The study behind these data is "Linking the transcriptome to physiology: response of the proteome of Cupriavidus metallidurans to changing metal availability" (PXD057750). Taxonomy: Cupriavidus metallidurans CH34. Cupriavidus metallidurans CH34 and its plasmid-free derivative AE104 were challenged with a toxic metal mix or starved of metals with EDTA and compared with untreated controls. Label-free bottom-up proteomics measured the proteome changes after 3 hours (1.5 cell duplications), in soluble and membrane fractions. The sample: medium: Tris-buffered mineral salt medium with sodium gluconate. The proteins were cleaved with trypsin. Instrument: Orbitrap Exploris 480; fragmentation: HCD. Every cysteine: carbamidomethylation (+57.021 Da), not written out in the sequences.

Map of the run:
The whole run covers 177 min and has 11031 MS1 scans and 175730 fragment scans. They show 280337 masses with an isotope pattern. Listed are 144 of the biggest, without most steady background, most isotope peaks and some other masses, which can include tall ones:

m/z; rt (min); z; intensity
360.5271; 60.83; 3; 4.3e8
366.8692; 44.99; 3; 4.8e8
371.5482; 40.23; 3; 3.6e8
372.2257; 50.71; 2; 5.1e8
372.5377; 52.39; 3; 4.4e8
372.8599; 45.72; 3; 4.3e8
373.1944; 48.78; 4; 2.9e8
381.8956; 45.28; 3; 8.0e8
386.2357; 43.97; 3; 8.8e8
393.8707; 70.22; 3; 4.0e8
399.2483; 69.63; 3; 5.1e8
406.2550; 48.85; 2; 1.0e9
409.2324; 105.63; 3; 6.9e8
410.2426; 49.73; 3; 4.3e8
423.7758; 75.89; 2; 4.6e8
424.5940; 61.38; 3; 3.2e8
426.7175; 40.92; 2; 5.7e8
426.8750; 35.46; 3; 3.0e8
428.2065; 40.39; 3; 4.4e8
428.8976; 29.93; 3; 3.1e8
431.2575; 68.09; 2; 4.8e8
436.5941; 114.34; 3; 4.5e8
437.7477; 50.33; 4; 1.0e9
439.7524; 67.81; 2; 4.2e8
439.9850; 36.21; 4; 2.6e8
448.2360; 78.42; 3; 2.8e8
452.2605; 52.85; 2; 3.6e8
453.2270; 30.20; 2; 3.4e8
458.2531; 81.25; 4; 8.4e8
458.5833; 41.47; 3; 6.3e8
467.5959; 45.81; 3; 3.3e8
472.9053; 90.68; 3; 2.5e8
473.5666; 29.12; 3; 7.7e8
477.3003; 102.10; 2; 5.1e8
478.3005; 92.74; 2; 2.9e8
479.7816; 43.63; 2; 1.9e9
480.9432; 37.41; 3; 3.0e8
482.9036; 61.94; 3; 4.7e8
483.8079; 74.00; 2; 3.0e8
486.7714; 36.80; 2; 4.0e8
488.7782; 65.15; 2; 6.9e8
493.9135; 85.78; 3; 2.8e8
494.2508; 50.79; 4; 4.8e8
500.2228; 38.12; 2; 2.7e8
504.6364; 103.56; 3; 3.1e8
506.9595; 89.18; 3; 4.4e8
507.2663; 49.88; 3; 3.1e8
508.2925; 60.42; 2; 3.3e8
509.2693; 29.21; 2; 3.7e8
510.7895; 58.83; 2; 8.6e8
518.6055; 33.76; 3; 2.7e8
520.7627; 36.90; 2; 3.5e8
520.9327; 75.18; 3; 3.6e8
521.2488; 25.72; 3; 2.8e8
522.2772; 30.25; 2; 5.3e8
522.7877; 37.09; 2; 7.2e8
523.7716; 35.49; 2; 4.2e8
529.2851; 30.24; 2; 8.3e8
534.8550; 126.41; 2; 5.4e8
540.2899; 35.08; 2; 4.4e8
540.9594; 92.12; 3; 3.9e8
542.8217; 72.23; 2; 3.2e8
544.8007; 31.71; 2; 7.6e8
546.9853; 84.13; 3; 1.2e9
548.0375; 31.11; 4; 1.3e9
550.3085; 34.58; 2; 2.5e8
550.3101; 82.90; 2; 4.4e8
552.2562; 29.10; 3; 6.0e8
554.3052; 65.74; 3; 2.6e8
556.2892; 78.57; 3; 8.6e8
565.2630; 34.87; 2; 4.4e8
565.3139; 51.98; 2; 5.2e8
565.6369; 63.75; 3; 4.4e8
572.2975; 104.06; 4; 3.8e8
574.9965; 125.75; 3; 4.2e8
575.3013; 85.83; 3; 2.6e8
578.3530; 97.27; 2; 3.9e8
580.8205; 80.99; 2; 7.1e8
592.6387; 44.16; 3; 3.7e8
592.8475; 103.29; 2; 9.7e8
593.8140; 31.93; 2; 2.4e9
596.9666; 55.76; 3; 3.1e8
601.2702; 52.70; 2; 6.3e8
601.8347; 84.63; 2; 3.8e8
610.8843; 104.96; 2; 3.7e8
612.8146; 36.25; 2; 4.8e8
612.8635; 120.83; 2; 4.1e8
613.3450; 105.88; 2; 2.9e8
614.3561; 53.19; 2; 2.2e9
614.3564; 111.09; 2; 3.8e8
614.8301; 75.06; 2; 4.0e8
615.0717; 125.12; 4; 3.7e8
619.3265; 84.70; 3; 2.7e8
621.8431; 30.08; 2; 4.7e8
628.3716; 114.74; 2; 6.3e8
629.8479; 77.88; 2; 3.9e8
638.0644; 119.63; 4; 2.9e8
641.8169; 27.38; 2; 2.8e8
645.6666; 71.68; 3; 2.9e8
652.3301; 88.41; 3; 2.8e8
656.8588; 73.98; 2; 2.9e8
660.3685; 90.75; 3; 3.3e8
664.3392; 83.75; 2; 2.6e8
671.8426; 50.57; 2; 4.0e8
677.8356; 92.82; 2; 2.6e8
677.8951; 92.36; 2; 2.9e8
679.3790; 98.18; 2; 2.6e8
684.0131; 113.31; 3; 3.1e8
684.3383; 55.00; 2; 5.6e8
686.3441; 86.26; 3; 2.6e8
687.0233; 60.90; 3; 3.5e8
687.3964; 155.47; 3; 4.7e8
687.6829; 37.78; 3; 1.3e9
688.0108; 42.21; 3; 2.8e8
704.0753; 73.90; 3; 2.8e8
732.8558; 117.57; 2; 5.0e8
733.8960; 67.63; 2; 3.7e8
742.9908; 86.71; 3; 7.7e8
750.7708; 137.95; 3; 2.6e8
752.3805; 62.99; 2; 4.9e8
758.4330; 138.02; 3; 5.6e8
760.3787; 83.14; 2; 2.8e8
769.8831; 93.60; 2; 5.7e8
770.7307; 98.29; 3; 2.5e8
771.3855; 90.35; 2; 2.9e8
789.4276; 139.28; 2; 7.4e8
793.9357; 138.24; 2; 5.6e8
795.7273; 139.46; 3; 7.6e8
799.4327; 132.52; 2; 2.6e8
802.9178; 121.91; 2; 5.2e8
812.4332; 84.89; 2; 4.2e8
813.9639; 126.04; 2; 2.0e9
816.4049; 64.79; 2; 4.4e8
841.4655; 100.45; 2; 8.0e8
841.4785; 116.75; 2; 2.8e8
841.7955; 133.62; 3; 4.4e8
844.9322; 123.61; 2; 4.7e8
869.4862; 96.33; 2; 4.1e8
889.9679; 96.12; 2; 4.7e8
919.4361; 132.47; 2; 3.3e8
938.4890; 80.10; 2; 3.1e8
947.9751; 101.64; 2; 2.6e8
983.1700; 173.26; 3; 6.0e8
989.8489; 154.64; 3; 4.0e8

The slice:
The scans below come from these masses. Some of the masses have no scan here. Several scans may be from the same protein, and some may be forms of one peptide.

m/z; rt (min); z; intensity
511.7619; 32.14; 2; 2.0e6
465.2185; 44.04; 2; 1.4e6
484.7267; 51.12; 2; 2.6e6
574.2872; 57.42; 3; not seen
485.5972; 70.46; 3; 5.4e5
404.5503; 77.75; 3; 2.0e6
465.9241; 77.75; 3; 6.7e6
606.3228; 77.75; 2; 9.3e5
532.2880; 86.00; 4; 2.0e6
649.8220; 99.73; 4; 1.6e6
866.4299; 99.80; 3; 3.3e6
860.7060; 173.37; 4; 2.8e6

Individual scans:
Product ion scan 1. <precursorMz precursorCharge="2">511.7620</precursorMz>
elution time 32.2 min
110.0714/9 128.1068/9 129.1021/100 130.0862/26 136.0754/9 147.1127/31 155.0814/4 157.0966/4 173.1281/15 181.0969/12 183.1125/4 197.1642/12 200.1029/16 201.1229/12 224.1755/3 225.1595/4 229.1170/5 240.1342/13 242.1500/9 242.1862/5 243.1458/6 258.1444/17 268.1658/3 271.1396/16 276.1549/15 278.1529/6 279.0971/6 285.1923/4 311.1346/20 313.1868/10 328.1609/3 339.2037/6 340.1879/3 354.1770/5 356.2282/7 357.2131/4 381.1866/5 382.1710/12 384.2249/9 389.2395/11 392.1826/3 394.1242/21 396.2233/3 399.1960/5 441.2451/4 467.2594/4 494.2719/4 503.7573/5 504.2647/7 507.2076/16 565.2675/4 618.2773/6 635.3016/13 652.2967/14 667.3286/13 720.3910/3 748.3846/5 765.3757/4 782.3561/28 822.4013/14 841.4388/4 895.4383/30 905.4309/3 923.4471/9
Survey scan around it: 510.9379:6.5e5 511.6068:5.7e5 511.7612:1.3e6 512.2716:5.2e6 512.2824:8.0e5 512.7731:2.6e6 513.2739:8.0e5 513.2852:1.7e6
Interpreted peaks: y1-H2O at 129.1021, y1-NH3 at 130.0862, y1 at 147.1127, a2 at 173.1281, b2-H2O at 183.1125, b2 at 201.1229, b3-H2O at 240.1342, b3 at 258.1444, y2 at 278.1529, y5 at 565.2675, y6 at 652.2967, y7 at 765.3757, y8 at 822.4013, y9-H2O at 905.4309, y9 at 923.4471
Sequence: VTGLSGTEMK, 99%

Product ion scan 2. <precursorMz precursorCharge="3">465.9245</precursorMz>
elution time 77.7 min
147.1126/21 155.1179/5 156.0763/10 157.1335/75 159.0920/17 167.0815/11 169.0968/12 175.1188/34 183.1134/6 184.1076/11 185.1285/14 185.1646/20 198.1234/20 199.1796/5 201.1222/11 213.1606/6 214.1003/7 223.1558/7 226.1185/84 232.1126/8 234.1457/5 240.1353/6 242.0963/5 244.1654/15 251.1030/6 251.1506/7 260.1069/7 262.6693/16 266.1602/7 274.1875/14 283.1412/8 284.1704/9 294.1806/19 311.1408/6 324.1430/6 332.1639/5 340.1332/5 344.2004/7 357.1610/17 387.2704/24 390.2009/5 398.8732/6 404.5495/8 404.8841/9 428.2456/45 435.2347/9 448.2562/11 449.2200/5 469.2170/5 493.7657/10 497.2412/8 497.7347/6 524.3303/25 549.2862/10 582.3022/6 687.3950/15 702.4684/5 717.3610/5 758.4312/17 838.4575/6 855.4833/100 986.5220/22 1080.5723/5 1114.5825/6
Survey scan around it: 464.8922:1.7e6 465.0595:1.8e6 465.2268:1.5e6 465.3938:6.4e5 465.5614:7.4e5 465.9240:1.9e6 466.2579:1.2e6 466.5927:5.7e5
Interpreted peaks: a2 at 157.1335, int PA at 169.0968, y1 at 175.1188, b2 at 185.1285, int LV-CO at 185.1646, int PQ-CO at 198.1234, int LV at 213.1606, int HL-CO at 223.1558, int PQ at 226.1185, int QM-CO at 232.1126, int HL at 251.1506, int QM at 260.1069, y4²⁺ at 262.6693, y2 at 274.1875, y5²⁺ at 344.2004, int PQM at 357.1610, y3 at 387.2704, y10³⁺ at 404.5495, y10³⁺ M+1 at 404.8841, y7²⁺ at 428.2456, int PAYH at 469.2170, y8²⁺ at 493.7657, y4 at 524.3303, y9-NH3²⁺ at 549.2862, int PAYHL at 582.3022, y5 at 687.3950, y6 at 758.4312, y7-NH3 at 838.4575, y7 at 855.4833, y8 at 986.5220, y9 at 1114.5825
Sequence: ALPQMPAYHLVR, 99%

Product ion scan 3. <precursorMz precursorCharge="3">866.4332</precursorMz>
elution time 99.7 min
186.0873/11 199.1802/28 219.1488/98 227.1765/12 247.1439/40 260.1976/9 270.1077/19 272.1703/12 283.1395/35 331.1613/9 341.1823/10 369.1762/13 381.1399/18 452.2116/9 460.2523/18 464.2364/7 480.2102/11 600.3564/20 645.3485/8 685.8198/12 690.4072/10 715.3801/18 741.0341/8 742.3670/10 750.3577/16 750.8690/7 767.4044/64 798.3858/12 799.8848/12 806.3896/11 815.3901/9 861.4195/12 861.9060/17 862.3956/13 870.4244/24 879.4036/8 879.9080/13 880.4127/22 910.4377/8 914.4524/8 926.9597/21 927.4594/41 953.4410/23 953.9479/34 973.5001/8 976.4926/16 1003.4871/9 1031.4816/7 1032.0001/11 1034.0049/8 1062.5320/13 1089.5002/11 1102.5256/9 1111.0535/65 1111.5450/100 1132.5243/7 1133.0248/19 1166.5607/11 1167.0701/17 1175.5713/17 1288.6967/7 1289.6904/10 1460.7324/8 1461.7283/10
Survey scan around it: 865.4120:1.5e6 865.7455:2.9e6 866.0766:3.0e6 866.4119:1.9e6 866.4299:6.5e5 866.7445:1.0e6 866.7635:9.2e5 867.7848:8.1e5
Interpreted peaks: a2 at 219.1488, b2 at 247.1439, int PGD at 270.1077, y2 at 272.1703, int PGDV at 369.1762, y8²⁺ at 464.2364, y5 at 600.3564, y12²⁺ at 685.8198, y6 at 715.3801, y20³⁺ at 741.0341, y13²⁺ at 742.3670, y14²⁺ at 806.3896, y15-H2O²⁺ at 861.4195, y15-NH3²⁺ at 861.9060, y15²⁺ at 870.4244, y8-NH3 at 910.4377, y16²⁺ at 926.9597, y8 at 927.4594, y17²⁺ at 976.4926, y18²⁺ at 1034.0049, y19²⁺ at 1062.5320, y20-NH3²⁺ at 1102.5256, y20²⁺ at 1111.0535, y10-H2O at 1166.5607, y21-NH3²⁺ at 1167.0701, y21²⁺ at 1175.5713
Sequence: FVEPGDVIQQLGEQEPDDATRPR as its M+1 isotope, 90%

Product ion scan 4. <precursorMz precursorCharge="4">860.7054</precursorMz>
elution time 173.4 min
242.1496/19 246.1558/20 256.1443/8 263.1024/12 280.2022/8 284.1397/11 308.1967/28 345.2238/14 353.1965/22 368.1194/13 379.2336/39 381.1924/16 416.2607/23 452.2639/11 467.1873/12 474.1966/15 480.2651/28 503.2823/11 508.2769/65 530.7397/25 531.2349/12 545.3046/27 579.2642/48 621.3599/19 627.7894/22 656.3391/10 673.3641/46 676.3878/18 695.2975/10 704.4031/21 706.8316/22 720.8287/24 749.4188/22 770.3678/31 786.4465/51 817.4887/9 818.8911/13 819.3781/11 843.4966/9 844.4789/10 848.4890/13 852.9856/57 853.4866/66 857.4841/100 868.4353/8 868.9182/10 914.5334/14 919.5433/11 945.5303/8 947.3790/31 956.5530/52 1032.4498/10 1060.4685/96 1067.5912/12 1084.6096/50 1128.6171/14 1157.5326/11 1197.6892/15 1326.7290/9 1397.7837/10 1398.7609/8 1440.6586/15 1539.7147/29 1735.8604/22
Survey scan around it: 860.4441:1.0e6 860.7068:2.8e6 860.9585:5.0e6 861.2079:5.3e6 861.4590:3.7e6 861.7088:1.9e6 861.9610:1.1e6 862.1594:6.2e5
Interpreted peaks: int IQ at 242.1496, y2 at 246.1558, int PW-CO at 256.1443, int PW at 284.1397, int LPP at 308.1967, y3 at 345.2238, b3 at 368.1194, int PPIA at 379.2336, int PPW at 381.1924, y4 at 416.2607, b4 at 467.1873, b8²⁺ at 474.1966, int PPIAE at 508.2769, b9²⁺ at 530.7397, y5 at 545.3046, b10²⁺ at 579.2642, int PPIAEI at 621.3599, b11²⁺ at 627.7894, y6-NH3 at 656.3391, y6 at 673.3641, b6 at 695.2975, b12²⁺ at 720.8287, b13²⁺ at 770.3678, y7 at 786.4465, b14²⁺ at 818.8911, y16-NH3²⁺ at 844.4789, y16²⁺ at 852.9856, y16²⁺ M+1 at 853.4866, y8 at 857.4841, b15²⁺ at 868.4353, b8 at 947.3790, y9 at 956.5530, b9 at 1060.4685, y10-NH3 at 1067.5912, y10 at 1084.6096, b10 at 1157.5326, y11 at 1197.6892, y12 at 1326.7290, y13 at 1397.7837, b12 at 1440.6586, b13 at 1539.7147, b15 at 1735.8604
Sequence: DDHVLDHDLPPWVPVPPIAEIQVALQEAVAR, 99%

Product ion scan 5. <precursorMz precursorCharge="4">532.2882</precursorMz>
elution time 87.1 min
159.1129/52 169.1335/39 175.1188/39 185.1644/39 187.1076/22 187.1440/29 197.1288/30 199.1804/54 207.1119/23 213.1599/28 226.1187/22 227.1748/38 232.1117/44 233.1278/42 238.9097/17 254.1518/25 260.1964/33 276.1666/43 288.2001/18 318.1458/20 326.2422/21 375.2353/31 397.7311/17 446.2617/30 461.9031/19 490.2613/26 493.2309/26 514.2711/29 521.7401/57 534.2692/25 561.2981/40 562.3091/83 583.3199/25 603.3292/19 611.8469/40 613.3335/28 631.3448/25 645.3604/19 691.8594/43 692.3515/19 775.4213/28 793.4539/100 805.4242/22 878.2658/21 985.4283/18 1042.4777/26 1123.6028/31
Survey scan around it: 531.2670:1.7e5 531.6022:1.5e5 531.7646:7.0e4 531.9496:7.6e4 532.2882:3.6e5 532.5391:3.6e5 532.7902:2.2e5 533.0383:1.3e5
Interpreted peaks: a2 at 169.1335, b2 at 197.1288, y2 at 260.1964, int PYG at 318.1458, y4 at 446.2617, int PLHGE at 534.2692, y10²⁺ at 562.3091, y5 at 583.3199, y11-NH3²⁺ at 603.3292, y11²⁺ at 611.8469, b6-H2O at 613.3335, b6 at 631.3448, int PYGTLL at 645.3604, y12²⁺ at 691.8594, y7 at 793.4539, y10 at 1123.6028
Sequence: VPYGTLLCVSDKPLHGELK, 99%

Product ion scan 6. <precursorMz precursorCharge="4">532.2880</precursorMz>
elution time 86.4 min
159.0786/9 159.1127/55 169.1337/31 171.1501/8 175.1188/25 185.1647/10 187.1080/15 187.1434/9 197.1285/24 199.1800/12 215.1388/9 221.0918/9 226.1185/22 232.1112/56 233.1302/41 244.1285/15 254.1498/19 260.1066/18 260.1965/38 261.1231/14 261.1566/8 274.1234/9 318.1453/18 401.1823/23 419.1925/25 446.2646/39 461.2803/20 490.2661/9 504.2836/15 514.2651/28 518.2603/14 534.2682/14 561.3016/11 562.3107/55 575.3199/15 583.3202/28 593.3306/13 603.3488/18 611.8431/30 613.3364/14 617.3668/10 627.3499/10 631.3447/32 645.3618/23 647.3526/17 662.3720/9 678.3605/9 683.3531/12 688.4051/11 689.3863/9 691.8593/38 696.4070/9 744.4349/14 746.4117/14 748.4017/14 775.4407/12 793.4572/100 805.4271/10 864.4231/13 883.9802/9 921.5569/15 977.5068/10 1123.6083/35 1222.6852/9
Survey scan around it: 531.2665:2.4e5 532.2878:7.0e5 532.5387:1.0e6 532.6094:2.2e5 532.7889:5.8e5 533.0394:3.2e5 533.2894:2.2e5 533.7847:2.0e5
Same precursor as scan 5. Recurring here: scan 5's y2, y4, y5, y7, y10, y10²⁺, y11²⁺ and y12²⁺.
Interpreted peaks: int GT at 159.0786, int VS-CO at 159.1127, a2 at 169.1337, int VS at 187.1080, int TL-CO at 187.1434, b2 at 197.1285, int TL at 215.1388, int YG at 221.0918, int CV-CO at 232.1112, int PY-CO at 233.1302, int DK at 244.1285, int CV at 260.1066, y2 at 260.1965, int PY at 261.1231, int LC at 274.1234, int PYG at 318.1453, int PYGT at 419.1925, y4 at 446.2646, y8²⁺ at 461.2803, a5 at 490.2661, b5 at 518.2603, int PLHGE at 534.2682, y10²⁺ at 562.3107, y5 at 583.3202, a6 at 603.3488, y11²⁺ at 611.8431, b6-H2O at 613.3364, b6 at 631.3447, int PYGTLL at 645.3618, int PLHGEL at 647.3526, y12-NH3²⁺ at 683.3531, y12²⁺ at 691.8593, y6 at 696.4070, b7 at 744.4349, y13²⁺ at 748.4017, y7-H2O at 775.4407, y7 at 793.4572, y16²⁺ at 883.9802, y8 at 921.5569, y10 at 1123.6083, y11 at 1222.6852
Sequence: VPYGTLLCVSDKPLHGELK, 99%

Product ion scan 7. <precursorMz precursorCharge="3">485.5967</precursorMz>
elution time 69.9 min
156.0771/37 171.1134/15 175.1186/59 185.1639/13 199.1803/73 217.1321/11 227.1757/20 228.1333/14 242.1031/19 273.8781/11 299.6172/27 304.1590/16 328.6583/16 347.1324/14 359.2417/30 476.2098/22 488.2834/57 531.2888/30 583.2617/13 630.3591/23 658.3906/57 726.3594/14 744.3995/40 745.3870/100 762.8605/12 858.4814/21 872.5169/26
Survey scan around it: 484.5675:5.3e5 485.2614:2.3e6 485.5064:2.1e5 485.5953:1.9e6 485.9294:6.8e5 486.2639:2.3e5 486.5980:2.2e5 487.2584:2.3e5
Interpreted peaks: y1 at 175.1186, y3 at 359.2417, y4 at 488.2834, b5 at 583.2617, y6 at 658.3906, y8 at 872.5169
Sequence: VSQHMTIGLEAIR, 85%

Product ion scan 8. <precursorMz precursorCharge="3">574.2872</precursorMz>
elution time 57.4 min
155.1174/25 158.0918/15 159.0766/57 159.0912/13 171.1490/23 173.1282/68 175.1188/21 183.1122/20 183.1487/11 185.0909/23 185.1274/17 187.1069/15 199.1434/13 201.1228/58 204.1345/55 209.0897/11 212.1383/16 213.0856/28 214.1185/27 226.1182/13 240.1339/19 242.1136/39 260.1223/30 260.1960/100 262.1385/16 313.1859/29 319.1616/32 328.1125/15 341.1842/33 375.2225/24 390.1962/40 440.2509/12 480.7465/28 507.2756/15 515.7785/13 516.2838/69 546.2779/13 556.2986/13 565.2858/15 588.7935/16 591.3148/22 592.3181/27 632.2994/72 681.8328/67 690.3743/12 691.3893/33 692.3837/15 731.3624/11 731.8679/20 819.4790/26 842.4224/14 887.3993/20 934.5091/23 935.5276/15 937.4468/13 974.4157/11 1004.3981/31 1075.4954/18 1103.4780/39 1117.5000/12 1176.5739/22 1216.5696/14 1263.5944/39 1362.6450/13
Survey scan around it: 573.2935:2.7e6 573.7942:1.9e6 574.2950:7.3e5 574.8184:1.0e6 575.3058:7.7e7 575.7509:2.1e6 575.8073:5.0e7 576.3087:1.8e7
Interpreted peaks: b2 at 159.0766, imm(W) at 159.0912, b3-H2O at 242.1136, b3 at 260.1223, y2 at 260.1960, b4-H2O at 341.1842, b5-H2O at 440.2509, y7²⁺ at 480.7465, y9²⁺ at 588.7935, y10²⁺ at 632.2994, y11²⁺ at 681.8328, y12²⁺ at 731.3624, y8 at 1075.4954, y9 at 1176.5739, y10 at 1263.5944, y11 at 1362.6450
Sequence: TGTVVSTDDRNWELK, 99%

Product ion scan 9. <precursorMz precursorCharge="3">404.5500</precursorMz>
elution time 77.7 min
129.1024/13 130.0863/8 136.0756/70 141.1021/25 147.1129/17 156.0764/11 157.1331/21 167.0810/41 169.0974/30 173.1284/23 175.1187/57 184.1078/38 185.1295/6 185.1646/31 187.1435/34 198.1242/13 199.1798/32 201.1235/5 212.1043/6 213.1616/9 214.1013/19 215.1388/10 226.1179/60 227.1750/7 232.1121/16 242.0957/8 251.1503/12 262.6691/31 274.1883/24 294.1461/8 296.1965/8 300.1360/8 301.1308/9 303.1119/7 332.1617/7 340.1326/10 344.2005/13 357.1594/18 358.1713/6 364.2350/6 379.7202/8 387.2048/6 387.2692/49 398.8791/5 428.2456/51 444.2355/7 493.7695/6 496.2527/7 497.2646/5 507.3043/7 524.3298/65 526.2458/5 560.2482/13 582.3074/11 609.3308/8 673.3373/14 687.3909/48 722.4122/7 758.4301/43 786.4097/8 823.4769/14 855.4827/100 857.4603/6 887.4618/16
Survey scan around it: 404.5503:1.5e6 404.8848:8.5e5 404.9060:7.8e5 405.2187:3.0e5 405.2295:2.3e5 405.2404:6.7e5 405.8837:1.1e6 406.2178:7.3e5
Relative to scan 2, the neutral mass is about 184.12 Da lighter. The two peak together, so the shorter may have broken off the longer in the ion source. Recurring here: that scan's y4, y4²⁺, y5, y5²⁺, y6, y7, y7²⁺ and y8²⁺.
Interpreted peaks: imm(Y) at 136.0756, int PA-CO at 141.1021, int PA at 169.0974, y1 at 175.1187, int LV-CO at 185.1646, a2 at 198.1242, int LV at 213.1616, b2 at 226.1179, int HL at 251.1503, y4²⁺ at 262.6691, y2 at 274.1883, int MPA at 300.1360, int YH at 301.1308, int PAY at 332.1617, b3-NH3 at 340.1326, y5²⁺ at 344.2005, b3 at 357.1594, y6²⁺ at 379.7202, y3 at 387.2692, y7²⁺ at 428.2456, y8²⁺ at 493.7695, y4-NH3 at 507.3043, y4 at 524.3298, int PAYHL at 582.3074, y5 at 687.3909, y6 at 758.4301, y7 at 855.4827
Sequence: PQMPAYHLVR, 99%

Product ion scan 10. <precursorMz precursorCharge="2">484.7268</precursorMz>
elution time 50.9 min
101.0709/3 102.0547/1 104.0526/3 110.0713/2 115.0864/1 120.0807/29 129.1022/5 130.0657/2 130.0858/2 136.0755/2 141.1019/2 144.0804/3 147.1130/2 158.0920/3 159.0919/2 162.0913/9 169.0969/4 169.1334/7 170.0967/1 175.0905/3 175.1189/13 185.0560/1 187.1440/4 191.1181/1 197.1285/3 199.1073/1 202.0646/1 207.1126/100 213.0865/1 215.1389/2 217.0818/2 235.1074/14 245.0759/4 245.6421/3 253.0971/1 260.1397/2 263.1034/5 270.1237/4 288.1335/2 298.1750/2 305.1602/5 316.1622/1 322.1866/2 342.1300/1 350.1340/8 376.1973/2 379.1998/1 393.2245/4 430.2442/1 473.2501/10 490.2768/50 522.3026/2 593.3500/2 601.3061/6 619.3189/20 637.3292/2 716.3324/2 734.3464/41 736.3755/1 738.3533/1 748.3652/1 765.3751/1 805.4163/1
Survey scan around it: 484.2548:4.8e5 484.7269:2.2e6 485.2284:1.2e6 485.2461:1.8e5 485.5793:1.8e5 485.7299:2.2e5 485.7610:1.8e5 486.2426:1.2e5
Interpreted peaks: imm(E) at 102.0547, imm(F) at 120.0807, int PA-CO at 141.1019, y1-NH3 at 158.0920, int PA at 169.0969, y1 at 175.1189, a2 at 207.1126, int DE-CO at 217.0818, b2 at 235.1074, int DE at 245.0759, y4²⁺ at 245.6421, int FD at 263.1034, y2-NH3 at 305.1602, y2 at 322.1866, int DEP at 342.1300, b3 at 350.1340, y3-NH3 at 376.1973, y3 at 393.2245, y4-NH3 at 473.2501, y4 at 490.2768, y5-H2O at 601.3061, y5 at 619.3189, y6-H2O at 716.3324, y6 at 734.3464
Sequence: SFDEPAFR, 99%

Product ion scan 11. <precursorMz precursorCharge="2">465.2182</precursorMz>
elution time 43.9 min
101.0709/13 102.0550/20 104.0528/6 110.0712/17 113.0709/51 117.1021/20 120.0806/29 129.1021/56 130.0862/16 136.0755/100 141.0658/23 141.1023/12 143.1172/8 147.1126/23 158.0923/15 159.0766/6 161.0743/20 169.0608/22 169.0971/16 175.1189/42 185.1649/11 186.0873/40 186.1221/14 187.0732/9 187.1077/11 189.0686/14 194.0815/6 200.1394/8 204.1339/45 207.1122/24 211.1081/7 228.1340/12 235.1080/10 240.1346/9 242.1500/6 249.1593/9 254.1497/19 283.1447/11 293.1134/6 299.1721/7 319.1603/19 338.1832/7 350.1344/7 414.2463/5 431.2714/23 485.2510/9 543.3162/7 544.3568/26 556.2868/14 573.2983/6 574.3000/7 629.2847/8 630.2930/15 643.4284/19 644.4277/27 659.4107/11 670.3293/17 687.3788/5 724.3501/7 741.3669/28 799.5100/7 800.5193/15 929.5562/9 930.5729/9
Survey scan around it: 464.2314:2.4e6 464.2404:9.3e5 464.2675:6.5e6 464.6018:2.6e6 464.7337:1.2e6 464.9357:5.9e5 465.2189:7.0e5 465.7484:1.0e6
Interpreted peaks: imm(M) at 104.0528, imm(F) at 120.0806, imm(Y) at 136.0755, y1-NH3 at 158.0923, a2 at 161.0743, y1 at 175.1189, b2 at 189.0686, y2 at 338.1832, y3 at 485.2510, y4 at 556.2868, y5 at 670.3293, y6 at 741.3669
Sequence: GMANAFYR, 99%

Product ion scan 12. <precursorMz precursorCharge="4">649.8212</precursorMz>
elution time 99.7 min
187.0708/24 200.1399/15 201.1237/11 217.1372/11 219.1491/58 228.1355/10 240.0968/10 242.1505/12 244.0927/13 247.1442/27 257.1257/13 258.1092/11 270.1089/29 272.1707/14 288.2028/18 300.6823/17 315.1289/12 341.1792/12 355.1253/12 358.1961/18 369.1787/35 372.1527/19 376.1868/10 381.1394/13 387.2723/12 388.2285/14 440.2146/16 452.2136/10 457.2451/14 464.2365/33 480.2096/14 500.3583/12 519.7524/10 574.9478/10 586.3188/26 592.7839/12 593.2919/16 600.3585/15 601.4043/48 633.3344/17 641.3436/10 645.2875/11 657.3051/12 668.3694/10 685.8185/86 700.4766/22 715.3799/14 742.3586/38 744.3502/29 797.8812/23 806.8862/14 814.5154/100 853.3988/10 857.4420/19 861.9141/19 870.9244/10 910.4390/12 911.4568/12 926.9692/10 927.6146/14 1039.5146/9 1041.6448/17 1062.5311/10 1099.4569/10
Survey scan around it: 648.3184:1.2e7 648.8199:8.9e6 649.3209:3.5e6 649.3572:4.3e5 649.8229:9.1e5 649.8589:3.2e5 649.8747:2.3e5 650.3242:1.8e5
Interpreted peaks: int GE at 187.0708, a2 at 219.1491, int IQ at 242.1505, b2 at 247.1442, int QQ at 257.1257, int PGD at 270.1089, y2 at 272.1707, y5²⁺ at 300.6823, int GEQ at 315.1289, y6²⁺ at 358.1961, int PGDV at 369.1787, b3 at 376.1868, y8²⁺ at 464.2365, y9-H2O²⁺ at 519.7524, y10²⁺ at 592.7839, y5 at 600.3585, b6 at 645.2875, y11²⁺ at 657.3051, y12²⁺ at 685.8185, y6 at 715.3799, y13²⁺ at 742.3586, b7 at 744.3502, y14-NH3²⁺ at 797.8812, b8 at 857.4420, y15-NH3²⁺ at 861.9141, y8-NH3 at 910.4390, y16²⁺ at 926.9692, y19²⁺ at 1062.5311
Sequence: FVEPGDVIQQLGEQEPDDATRPR, 99%
Apparently also in the isolation window: AGENINVTLVLR, 2+, precursor 649.87. Ions: b3 at 258.1092, y2 at 288.2028, b4 at 372.1527, y3 at 387.2723, y4 at 500.3583, y5 at 601.4043, y6 at 700.4766, y7 at 814.5154, y9 at 1041.6448

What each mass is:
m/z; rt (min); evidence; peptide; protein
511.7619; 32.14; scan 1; VTGLSGTEMK; amn
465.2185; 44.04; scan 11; GMANAFYR; amn
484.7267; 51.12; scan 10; SFDEPAFR; amn
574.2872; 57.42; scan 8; TGTVVSTDDRNWELK; amn
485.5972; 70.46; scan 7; VSQHMTIGLEAIR; amn
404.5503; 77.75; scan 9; PQMPAYHLVR; amn
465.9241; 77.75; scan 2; ALPQMPAYHLVR; amn
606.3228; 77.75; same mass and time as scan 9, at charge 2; PQMPAYHLVR; amn
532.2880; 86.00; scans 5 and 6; VPYGTLLCVSDKPLHGELK; amn
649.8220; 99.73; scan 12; FVEPGDVIQQLGEQEPDDATRPR; amn
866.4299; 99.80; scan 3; FVEPGDVIQQLGEQEPDDATRPR as its M+1 isotope; amn
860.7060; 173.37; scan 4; DDHVLDHDLPPWVPVPPIAEIQVALQEAVAR; amn

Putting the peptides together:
- Scans 1, 2, 3, 4, 5, 6, 7, 8, 9, 10, 11 and 12: 10 peptides of AMP nucleosidase (amn, Q1LAT2). These scans cover residues 244-278, 338-378, 383-397, 429-447, 450-457, 460-472 and 489-496 of its 496 residues.